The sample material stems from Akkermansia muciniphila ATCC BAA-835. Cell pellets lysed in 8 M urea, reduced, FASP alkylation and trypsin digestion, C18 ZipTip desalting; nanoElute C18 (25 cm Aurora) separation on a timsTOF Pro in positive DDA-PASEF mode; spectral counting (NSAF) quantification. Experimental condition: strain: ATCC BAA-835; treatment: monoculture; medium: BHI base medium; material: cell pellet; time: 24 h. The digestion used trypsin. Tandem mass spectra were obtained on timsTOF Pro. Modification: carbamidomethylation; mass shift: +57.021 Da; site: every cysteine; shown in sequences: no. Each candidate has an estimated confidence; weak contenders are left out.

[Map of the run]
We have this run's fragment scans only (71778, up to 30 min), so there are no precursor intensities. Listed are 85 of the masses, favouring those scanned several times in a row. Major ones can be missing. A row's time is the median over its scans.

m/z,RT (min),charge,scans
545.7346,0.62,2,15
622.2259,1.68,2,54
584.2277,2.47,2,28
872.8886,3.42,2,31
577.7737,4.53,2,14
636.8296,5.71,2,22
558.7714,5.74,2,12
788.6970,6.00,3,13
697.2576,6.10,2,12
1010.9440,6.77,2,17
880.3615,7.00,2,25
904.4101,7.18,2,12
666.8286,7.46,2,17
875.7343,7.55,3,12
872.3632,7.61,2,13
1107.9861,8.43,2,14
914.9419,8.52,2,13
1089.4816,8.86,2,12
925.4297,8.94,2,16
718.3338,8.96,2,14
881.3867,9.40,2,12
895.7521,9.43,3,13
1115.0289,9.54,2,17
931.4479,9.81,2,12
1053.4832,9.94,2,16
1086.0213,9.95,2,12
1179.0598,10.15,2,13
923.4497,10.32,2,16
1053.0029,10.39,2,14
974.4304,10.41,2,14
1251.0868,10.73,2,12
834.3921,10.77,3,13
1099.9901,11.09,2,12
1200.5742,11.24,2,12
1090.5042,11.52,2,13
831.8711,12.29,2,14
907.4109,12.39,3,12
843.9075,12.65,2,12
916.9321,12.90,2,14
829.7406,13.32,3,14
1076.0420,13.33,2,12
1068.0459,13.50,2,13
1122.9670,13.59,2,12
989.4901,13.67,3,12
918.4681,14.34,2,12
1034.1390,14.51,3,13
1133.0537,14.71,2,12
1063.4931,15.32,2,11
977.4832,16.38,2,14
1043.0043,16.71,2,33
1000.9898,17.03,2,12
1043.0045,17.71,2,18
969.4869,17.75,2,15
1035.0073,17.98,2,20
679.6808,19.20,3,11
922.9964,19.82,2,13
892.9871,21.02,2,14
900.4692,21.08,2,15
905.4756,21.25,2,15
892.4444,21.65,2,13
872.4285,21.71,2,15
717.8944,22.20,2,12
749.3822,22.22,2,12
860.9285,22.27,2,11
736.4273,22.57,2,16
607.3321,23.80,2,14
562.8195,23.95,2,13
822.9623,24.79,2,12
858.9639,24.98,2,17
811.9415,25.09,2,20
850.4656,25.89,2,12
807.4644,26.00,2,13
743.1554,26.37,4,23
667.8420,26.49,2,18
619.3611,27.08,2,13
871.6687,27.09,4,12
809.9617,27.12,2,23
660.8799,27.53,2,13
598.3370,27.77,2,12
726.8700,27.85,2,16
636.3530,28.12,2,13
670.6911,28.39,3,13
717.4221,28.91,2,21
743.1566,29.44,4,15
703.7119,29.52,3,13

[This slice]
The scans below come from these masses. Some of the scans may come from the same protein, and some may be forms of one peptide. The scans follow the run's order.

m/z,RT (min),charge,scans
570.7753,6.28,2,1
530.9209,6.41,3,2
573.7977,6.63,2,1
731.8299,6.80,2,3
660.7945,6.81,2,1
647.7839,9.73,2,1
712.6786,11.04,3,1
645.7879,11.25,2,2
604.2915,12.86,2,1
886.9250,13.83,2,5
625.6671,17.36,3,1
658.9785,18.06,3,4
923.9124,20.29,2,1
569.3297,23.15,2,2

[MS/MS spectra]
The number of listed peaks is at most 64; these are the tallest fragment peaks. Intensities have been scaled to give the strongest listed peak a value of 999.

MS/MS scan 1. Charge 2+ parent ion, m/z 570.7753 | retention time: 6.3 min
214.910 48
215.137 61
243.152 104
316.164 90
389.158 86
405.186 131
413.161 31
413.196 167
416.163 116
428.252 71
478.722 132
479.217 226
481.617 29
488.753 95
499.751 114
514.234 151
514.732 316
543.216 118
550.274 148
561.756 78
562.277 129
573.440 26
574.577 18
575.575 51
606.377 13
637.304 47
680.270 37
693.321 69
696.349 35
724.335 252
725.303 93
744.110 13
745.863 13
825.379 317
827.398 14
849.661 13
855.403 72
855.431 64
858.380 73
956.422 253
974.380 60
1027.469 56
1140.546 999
Fragment matches: b3 (316.16); y7 2+ (413.20); y8 2+ (478.72); y9 2+ (514.23); y4 (550.27); y5 (637.30); y6 (724.34); y7 (825.38); y8 (956.42); y9 (1027.47); precursor (1140.55)
Proposed sequence: LAMTSSEHHK
Confidence: almost certain
Could also be: none close
From: Phosphate transporter (Amuc_1634, B2UM10)

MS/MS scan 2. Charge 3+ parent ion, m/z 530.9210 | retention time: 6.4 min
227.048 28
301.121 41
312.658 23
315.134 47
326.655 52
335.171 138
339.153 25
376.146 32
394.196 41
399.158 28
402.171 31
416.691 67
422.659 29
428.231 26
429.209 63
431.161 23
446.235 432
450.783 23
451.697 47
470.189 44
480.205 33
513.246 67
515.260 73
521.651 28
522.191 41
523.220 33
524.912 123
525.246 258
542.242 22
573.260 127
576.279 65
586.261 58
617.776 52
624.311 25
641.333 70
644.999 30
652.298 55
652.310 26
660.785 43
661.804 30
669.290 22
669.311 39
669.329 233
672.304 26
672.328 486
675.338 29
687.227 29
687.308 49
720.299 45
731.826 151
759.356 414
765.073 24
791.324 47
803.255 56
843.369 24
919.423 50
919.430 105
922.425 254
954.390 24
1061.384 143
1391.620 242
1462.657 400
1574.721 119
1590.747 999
Fragment matches: b7-NH3 2+ (326.66); b7 2+ (335.17); int(SSSH) (399.16); y4-H2O (428.23); y4-NH3 (429.21); y4 (446.24); b9-NH3 2+ (451.70); precursor-H2O 3+ (524.91); precursor-NH3 3+ (525.25); b11 2+ (573.26); a7 (641.33); b7-NH3 (652.31); y12 2+ (660.79); b7 (669.33); y6 (672.33); y13-H2O 2+ (687.31); y14 2+ (731.83); y7 (759.36); b9 (919.43); y8 (922.43); y13 (1391.62); y14 (1462.66); precursor (1590.75)
Proposed sequence: KAASSSHYSPEPSSR
Confidence: almost certain
Could also be: none close
From: Rhomboid family protein (Amuc_0787, B2UQ86)

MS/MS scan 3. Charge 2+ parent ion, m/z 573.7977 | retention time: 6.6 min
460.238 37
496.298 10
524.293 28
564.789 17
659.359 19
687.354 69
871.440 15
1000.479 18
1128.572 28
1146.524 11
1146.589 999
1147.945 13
Fragment matches: y4 (460.24); a5 (496.30); b5 (524.29); precursor-H2O 2+ (564.79); a6 (659.36); b6 (687.35); b8 (871.44); b9 (1000.48); precursor (1146.59)
Proposed sequence: RPAQAYPSEK
Confidence: highly likely
Could also be: none close
From: Rhomboid family protein (Amuc_0787, B2UQ86)

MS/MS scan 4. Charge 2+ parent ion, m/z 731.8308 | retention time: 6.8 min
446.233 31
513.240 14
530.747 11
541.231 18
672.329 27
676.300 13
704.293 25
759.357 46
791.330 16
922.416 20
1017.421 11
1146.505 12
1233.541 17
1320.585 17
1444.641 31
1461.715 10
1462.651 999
Relative to scan 2, this peptide measures about 128.09 Da lighter. Shared peaks include scan 2's y4, y6, y7 and y8. Shifted by that mass: scan 2's b7 to 541.23 (b6 here), b9 to 791.33 (b8 here).
Fragment matches: y4 (446.23); a6 (513.24); b6 (541.23); y6 (672.33); a7 (676.30); b7 (704.29); y7 (759.36); b8 (791.33); y8 (922.42); b10 (1017.42); y10 (1146.51); y11 (1233.54); y12 (1320.59); precursor (1462.65)
Proposed sequence: AASSSHYSPEPSSR
Confidence: almost certain
Could also be: none close
From: Rhomboid family protein (Amuc_0787, B2UQ86)

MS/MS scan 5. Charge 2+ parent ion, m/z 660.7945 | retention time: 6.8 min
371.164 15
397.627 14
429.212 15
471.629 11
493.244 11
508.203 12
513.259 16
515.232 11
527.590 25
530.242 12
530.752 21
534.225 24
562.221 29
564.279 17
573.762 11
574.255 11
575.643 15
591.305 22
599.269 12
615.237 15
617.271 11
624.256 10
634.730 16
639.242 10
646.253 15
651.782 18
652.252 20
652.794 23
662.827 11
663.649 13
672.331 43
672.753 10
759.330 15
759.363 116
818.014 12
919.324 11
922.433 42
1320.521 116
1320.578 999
Relative to scan 4, the neutral mass is about 142.07 Da lighter. Shared peaks include that scan's y6, y7 and y8. Shifted by that mass: that scan's b7 to 562.22 (b5 here).
Fragment matches: y4-NH3 (429.21); y9 2+ (530.24); b5 (562.22); y10 2+ (573.76); y11 2+ (617.27); precursor-H2O 2+ (651.78); y6 (672.33); y7 (759.36); y8 (922.43); precursor (1320.58)
Proposed sequence: SSSHYSPEPSSR
Confidence: almost certain
Could also be: none close
From: Rhomboid family protein (Amuc_0787, B2UQ86)

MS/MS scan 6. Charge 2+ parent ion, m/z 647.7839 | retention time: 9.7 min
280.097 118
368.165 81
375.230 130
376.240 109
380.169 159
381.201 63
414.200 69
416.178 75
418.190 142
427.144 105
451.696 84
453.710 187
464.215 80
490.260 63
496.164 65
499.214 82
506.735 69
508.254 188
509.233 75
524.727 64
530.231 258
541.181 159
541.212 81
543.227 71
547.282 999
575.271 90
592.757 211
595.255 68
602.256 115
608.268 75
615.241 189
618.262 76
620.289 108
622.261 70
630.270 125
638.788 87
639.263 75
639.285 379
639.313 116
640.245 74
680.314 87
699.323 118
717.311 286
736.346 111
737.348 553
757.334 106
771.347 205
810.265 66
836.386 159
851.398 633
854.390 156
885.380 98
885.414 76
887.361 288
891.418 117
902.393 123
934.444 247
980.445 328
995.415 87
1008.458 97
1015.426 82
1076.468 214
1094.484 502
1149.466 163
Fragment matches: y3 (375.23); b4-NH3 (427.14); y4 (490.26); b5-NH3 (541.18); y5 (547.28); y6 (737.35); y7 (851.40); y8 (980.45); y9-H2O (1076.47); y9 (1094.48)
Proposed sequence: AENENW[+3.9949]GDTVR
Confidence: highly likely
Could also be: none close
From: Rhomboid family protein (Amuc_0787, B2UQ86)

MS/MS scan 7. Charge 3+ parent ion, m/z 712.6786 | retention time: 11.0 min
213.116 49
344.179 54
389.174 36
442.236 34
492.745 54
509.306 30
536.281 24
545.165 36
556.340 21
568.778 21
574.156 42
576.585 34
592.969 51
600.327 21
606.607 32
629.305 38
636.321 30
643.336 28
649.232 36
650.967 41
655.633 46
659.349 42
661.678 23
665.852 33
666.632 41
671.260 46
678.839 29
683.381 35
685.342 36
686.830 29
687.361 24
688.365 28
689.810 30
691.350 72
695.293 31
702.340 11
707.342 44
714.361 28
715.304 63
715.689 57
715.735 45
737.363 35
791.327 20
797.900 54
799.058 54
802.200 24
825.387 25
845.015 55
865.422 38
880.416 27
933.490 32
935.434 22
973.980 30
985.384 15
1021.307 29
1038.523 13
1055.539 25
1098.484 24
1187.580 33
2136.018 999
Fragment matches: b6 2+ (344.18); y4 (536.28); y9 2+ (568.78); b11 2+ (629.31); b12 2+ (678.84); b6 (687.36); precursor (2136.02)
Proposed sequence: RPAQAYPSEKEVDEIM[+15.9949]EK
Confidence: highly likely
Could also be: none close
From: Rhomboid family protein (Amuc_0787, B2UQ86)

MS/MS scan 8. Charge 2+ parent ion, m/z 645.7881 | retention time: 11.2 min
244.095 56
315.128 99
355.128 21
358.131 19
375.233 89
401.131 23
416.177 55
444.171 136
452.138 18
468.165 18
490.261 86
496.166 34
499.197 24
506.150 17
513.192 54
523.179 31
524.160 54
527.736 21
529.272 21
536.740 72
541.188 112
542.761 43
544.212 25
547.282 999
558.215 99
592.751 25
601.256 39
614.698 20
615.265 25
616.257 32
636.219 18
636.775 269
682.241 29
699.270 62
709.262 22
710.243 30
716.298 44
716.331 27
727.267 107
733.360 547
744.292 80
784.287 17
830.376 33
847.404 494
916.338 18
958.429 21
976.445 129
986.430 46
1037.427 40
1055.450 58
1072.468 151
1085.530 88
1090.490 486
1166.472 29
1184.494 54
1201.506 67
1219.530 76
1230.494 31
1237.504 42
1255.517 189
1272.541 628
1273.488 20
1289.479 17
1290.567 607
Compared with scan 6, this peptide measures about 3.99 Da lighter. Shared peaks include that scan's y3, y4 and y5. Moved by the same mass: that scan's y6 to 733.36, y7 to 847.40, y8 to 976.45, y9 to 1090.49.
Fragment matches: b3 (315.13); y3 (375.23); a4 (416.18); b4 (444.17); y4 (490.26); y5-H2O (529.27); y9-H2O 2+ (536.74); b5-NH3 (541.19); int(NENW) (544.21); y5 (547.28); b5 (558.22); a6 (716.30); y6-NH3 (716.33); b6-NH3 (727.27); y6 (733.36); b6 (744.29); b7-NH3 (784.29); y7-NH3 (830.38); y7 (847.40); b8 (916.34); y8-H2O (958.43); y8 (976.45); y9-H2O (1072.47); y9 (1090.49); y10 (1219.53); precursor (1290.57)
Proposed sequence: AENENWGDTVR
Confidence: almost certain
Could also be: none close
From: Rhomboid family protein (Amuc_0787, B2UQ86)

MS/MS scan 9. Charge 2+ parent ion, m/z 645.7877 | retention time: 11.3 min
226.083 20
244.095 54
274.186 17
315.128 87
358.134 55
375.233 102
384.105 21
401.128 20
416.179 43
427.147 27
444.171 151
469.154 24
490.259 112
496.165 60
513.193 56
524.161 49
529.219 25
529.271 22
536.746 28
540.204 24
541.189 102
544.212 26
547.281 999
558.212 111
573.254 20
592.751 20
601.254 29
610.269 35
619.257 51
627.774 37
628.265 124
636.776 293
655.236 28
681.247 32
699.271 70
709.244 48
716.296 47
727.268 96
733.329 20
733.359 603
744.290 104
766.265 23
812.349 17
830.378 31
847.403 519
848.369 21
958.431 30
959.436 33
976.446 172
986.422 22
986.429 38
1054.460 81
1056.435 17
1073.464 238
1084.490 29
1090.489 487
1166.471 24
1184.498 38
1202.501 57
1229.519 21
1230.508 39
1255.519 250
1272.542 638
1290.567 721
Same precursor as scan 8 and at about the same time. Recurring here: scan 8's b6, y3, y4, y5, y6, y7, y8 and y9.
Fragment matches: y2 (274.19); b3 (315.13); int(NEN) (358.13); y3 (375.23); a4 (416.18); b4-NH3 (427.15); b4 (444.17); y4 (490.26); y5-H2O (529.27); y9-H2O 2+ (536.75); b5-H2O (540.20); b5-NH3 (541.19); int(NENW) (544.21); y5 (547.28); b5 (558.21); y10 2+ (610.27); precursor-H2O 2+ (636.78); a6 (716.30); b6-NH3 (727.27); y6 (733.36); b6 (744.29); y7-NH3 (830.38); y7 (847.40); y8-H2O (958.43); y8-H2O isotope (959.44); y8 (976.45); y9-NH3 (1073.46); y9 (1090.49); y10-NH3 (1202.50); precursor (1290.57)
Proposed sequence: AENENWGDTVR
Confidence: almost certain
Could also be: none close
From: Rhomboid family protein (Amuc_0787, B2UQ86)

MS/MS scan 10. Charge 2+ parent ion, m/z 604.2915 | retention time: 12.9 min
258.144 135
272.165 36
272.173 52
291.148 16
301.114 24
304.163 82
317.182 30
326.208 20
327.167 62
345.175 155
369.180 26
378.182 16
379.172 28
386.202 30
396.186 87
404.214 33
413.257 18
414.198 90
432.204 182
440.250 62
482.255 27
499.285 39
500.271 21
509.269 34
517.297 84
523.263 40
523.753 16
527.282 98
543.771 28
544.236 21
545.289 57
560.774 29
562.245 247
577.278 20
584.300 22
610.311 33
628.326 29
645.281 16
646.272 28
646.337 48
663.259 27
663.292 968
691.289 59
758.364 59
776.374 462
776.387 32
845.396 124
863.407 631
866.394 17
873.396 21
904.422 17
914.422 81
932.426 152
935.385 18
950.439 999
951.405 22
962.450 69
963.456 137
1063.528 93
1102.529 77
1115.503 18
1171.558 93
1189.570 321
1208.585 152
Fragment matches: b3 (258.14); y2 (304.16); a4 (317.18); b4-H2O (327.17); b4 (345.18); a5 (404.21); b5-H2O (414.20); b5 (432.20); a6 (517.30); y9-H2O 2+ (523.26); y9-NH3 2+ (523.75); b6-H2O (527.28); y4-H2O (544.24); b6 (545.29); y10 2+ (560.77); y4 (562.25); b7-H2O (628.33); y5-H2O (645.28); y5-NH3 (646.27); b7 (646.34); y5 (663.29); y6-H2O (758.36); y6 (776.37); y7-H2O (845.40); y7 (863.41); b9 (904.42); y8-H2O (932.43); y8 (950.44); y9 (1063.53); y10-H2O (1102.53)
Proposed sequence: SGLSSLTEEER
Confidence: almost certain
Could also be: none close
From: Rhomboid family protein (Amuc_0787, B2UQ86)

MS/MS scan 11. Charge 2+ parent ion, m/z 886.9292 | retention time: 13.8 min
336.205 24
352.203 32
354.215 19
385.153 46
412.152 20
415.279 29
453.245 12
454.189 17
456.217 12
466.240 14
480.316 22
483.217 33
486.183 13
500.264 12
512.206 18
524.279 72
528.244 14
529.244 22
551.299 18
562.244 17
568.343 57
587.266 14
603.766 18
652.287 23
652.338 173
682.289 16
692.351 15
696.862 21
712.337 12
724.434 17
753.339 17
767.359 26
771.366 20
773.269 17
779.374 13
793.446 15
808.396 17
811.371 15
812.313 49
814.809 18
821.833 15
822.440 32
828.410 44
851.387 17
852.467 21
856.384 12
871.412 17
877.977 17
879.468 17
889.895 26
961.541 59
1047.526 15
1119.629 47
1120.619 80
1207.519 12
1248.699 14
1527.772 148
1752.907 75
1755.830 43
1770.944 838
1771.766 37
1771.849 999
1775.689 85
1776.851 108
Fragment matches: y5 (568.34); y7 (793.45); b6 (812.31); y9 (961.54); y13 (1527.77)
Proposed sequence: MNHQWDPAPQPLNPK
Confidence: highly likely
Could also be: none close
From: Phosphate transporter (Amuc_1634, B2UM10)

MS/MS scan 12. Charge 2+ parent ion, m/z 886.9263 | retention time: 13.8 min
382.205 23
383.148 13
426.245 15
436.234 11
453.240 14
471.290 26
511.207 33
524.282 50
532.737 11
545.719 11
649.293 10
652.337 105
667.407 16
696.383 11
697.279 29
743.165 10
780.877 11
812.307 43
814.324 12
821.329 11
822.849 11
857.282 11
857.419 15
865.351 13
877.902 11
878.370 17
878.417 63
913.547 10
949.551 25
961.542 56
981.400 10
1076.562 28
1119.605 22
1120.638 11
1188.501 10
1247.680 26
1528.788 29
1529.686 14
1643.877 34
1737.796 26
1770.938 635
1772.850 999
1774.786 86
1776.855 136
Fragment matches: b3 (383.15); y4 (471.29); b4 (511.21); b5 (697.28); b6 (812.31); precursor-NH3 2+ (878.42); y9 (961.54); y10 (1076.56); b10-NH3 (1188.50); b13 (1529.69); precursor (1772.85)
Proposed sequence: MNHQWDPAPQPLNPK
Confidence: highly likely
Could also be: none close
From: Phosphate transporter (Amuc_1634, B2UM10)

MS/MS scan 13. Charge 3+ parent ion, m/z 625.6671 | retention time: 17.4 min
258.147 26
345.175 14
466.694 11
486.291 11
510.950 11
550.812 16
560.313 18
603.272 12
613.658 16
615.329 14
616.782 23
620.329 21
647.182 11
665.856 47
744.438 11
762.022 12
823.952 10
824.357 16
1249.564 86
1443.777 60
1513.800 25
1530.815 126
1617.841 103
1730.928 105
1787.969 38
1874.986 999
Relative to scan 10, the neutral mass is about 667.41 Da heavier. Recurring here: scan 10's b3 and b4. Moved by the same mass: that scan's y6 to 1443.78 (y11 here), y7 to 1530.82 (y12 here), y8 to 1617.84 (y13 here), y9 to 1730.93 (y14 here).
Fragment matches: b3 (258.15); b4 (345.18); y7 2+ (486.29); y8 2+ (550.81); y9 2+ (615.33); y10 2+ (665.86); y11 (1443.78); y12-NH3 (1513.80); y12 (1530.82); y13 (1617.84); y14 (1730.93); y15 (1787.97); precursor (1874.99)
Proposed sequence: SGLSSLTEEEREILRR
Confidence: almost certain
Could also be: none close
From: Rhomboid family protein (Amuc_0787, B2UQ86)

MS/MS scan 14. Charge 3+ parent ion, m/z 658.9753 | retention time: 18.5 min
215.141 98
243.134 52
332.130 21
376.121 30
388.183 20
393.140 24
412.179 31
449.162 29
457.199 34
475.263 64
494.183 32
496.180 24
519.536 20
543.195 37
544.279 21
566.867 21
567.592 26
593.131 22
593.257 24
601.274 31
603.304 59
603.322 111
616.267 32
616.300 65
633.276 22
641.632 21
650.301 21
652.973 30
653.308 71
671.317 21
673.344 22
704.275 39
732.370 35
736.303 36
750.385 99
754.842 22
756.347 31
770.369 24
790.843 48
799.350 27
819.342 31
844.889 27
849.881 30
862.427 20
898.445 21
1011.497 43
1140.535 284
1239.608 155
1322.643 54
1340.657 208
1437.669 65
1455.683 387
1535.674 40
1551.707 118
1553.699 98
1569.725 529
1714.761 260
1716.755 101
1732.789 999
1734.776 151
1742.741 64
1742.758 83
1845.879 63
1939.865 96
Fragment matches: a2 (215.14); b2 (243.13); b3-H2O (388.18); int(YND) (393.14); y4 (475.26); int(YNDT) (494.18); y5 (603.32); precursor-H2O 3+ (652.97); y6-H2O (732.37); y6 (750.39); y8 (1011.50); y9 (1140.54); y10 (1239.61); y11-H2O (1322.64); y11 (1340.66); y12-H2O (1437.67); y12 (1455.68); y13-H2O (1551.71); y13 (1569.73); y14 (1732.79); y15 (1845.88)
Proposed sequence: EIYNDTVENFFQGDRK
Confidence: almost certain
Could also be: none close
From: Phosphate transporter (Amuc_1634, B2UM10)

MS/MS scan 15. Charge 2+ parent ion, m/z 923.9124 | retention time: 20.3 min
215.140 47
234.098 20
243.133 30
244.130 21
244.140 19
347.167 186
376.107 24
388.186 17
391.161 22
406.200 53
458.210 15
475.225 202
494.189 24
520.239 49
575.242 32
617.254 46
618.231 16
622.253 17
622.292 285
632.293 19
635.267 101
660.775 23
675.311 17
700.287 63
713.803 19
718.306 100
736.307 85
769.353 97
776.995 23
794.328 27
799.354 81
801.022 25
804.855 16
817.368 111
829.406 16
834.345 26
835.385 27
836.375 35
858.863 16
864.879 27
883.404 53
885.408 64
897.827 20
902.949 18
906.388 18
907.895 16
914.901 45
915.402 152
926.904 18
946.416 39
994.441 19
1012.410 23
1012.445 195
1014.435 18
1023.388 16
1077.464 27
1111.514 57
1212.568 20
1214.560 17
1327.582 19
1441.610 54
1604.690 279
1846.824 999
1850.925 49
Against scan 14, the neutral mass is about 128.09 Da lighter. Shared peaks include that scan's b2. Shifted by that mass: that scan's y4 to 347.17 (y3 here), y5 to 475.23 (y4 here), y6 to 622.29 (y5 here), y8 to 883.40 (y7 here), y9 to 1012.45 (y8 here).
Fragment matches: a2 (215.14); b2 (243.13); y3 (347.17); b3-H2O (388.19); int(ENF) (391.16); b3 (406.20); y4 (475.23); int(YNDT) (494.19); b4 (520.24); b5-H2O (617.25); y5 (622.29); b5 (635.27); b6-H2O (718.31); b6 (736.31); y6 (769.35); y13-NH3 2+ (794.33); b7-H2O (817.37); b7 (835.39); y7 (883.40); precursor-H2O 2+ (914.90); precursor-NH3 2+ (915.40); b8-H2O (946.42); y8-H2O (994.44); y8 (1012.45); y9 (1111.51); y10 (1212.57); y11 (1327.58); y13 (1604.69); precursor (1846.82)
Proposed sequence: EIYNDTVENFFQGDR
Confidence: almost certain
Could also be: none close
From: Phosphate transporter (Amuc_1634, B2UM10)

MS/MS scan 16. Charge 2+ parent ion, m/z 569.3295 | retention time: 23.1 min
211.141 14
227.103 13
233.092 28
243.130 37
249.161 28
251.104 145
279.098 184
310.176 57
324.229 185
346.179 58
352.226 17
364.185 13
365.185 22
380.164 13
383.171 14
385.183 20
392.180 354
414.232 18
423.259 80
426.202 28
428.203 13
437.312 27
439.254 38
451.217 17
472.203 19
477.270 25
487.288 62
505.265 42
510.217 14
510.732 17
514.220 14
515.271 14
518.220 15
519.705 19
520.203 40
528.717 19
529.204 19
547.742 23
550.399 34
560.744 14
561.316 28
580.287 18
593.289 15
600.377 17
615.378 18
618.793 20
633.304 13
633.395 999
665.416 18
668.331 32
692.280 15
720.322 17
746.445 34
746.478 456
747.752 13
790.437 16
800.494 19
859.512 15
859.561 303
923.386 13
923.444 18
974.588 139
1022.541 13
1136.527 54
Fragment matches: int(LP) (211.14); a2 (251.10); b2 (279.10); y2 (310.18); int(ILP) (324.23); a3 (364.19); b3 (392.18); y3 (423.26); int(ILPI) (437.31); int(DILP) (439.25); a4 (477.27); int(PILY) (487.29); b4 (505.27); y5 (633.40); y6 (746.48); y7 (859.56); y8 (974.59)
Proposed sequence: YDILPILYK
Confidence: almost certain
Could also be: none close
From: Phosphate transporter (Amuc_1634, B2UM10)

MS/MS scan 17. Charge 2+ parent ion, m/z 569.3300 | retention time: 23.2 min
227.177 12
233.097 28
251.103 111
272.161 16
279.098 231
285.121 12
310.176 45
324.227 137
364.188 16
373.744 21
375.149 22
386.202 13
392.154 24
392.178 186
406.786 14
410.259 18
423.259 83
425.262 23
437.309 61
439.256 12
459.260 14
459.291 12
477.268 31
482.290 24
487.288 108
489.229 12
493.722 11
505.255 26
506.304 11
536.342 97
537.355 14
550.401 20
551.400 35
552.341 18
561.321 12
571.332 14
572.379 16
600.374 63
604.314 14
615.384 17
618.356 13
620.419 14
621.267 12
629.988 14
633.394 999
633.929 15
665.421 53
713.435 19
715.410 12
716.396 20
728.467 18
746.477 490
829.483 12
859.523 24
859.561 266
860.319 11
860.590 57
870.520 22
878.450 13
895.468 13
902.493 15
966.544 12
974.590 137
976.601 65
The same precursor as scan 16 and at about the same time. The peaks in common include that scan's b2, b3, y2, y3, y5, y6, y7 and y8.
Fragment matches: int(IL) (227.18); a2 (251.10); b2 (279.10); y2 (310.18); int(ILP) (324.23); a3 (364.19); y6 2+ (373.74); b3 (392.18); y3 (423.26); int(ILPI) (437.31); int(DILP) (439.26); int(PILY) (487.29); y4 (536.34); y5 (633.39); b6 (715.41); y6 (746.48); y7 (859.56); y8 (974.59)
Proposed sequence: YDILPILYK
Confidence: almost certain
Could also be: none close
From: Phosphate transporter (Amuc_1634, B2UM10)

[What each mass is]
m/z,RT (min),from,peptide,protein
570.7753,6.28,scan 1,LAMTSSEHHK,Phosphate transporter (B2UM10)
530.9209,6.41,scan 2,KAASSSHYSPEPSSR,Rhomboid family protein (B2UQ86)
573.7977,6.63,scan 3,RPAQAYPSEK,Rhomboid family protein (B2UQ86)
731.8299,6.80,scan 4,AASSSHYSPEPSSR,Rhomboid family protein (B2UQ86)
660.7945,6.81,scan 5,SSSHYSPEPSSR,Rhomboid family protein (B2UQ86)
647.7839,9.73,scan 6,AENENW[+3.9949]GDTVR,Rhomboid family protein (B2UQ86)
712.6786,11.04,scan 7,RPAQAYPSEKEVDEIM[+15.9949]EK,Rhomboid family protein (B2UQ86)
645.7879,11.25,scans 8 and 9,AENENWGDTVR,Rhomboid family protein (B2UQ86)
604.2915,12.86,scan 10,SGLSSLTEEER,Rhomboid family protein (B2UQ86)
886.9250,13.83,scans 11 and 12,MNHQWDPAPQPLNPK,Phosphate transporter (B2UM10)
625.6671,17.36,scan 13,SGLSSLTEEEREILRR,Rhomboid family protein (B2UQ86)
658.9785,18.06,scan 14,EIYNDTVENFFQGDRK,Phosphate transporter (B2UM10)
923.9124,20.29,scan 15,EIYNDTVENFFQGDR,Phosphate transporter (B2UM10)
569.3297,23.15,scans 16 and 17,YDILPILYK,Phosphate transporter (B2UM10)

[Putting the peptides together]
- Scans 1, 11, 12, 14, 15, 16 and 17: 5 peptides of Phosphate transporter (Amuc_1634, B2UM10). These scans cover residues 393-407, 558-573 and 585-603 of its 746 residues.
- Scans 2, 3, 4, 5, 6, 7, 8, 9, 10 and 13: 8 peptides of Rhomboid family protein (Amuc_0787, B2UQ86). These scans cover residues 3-13, 236-268 and 272-287 of its 291 residues.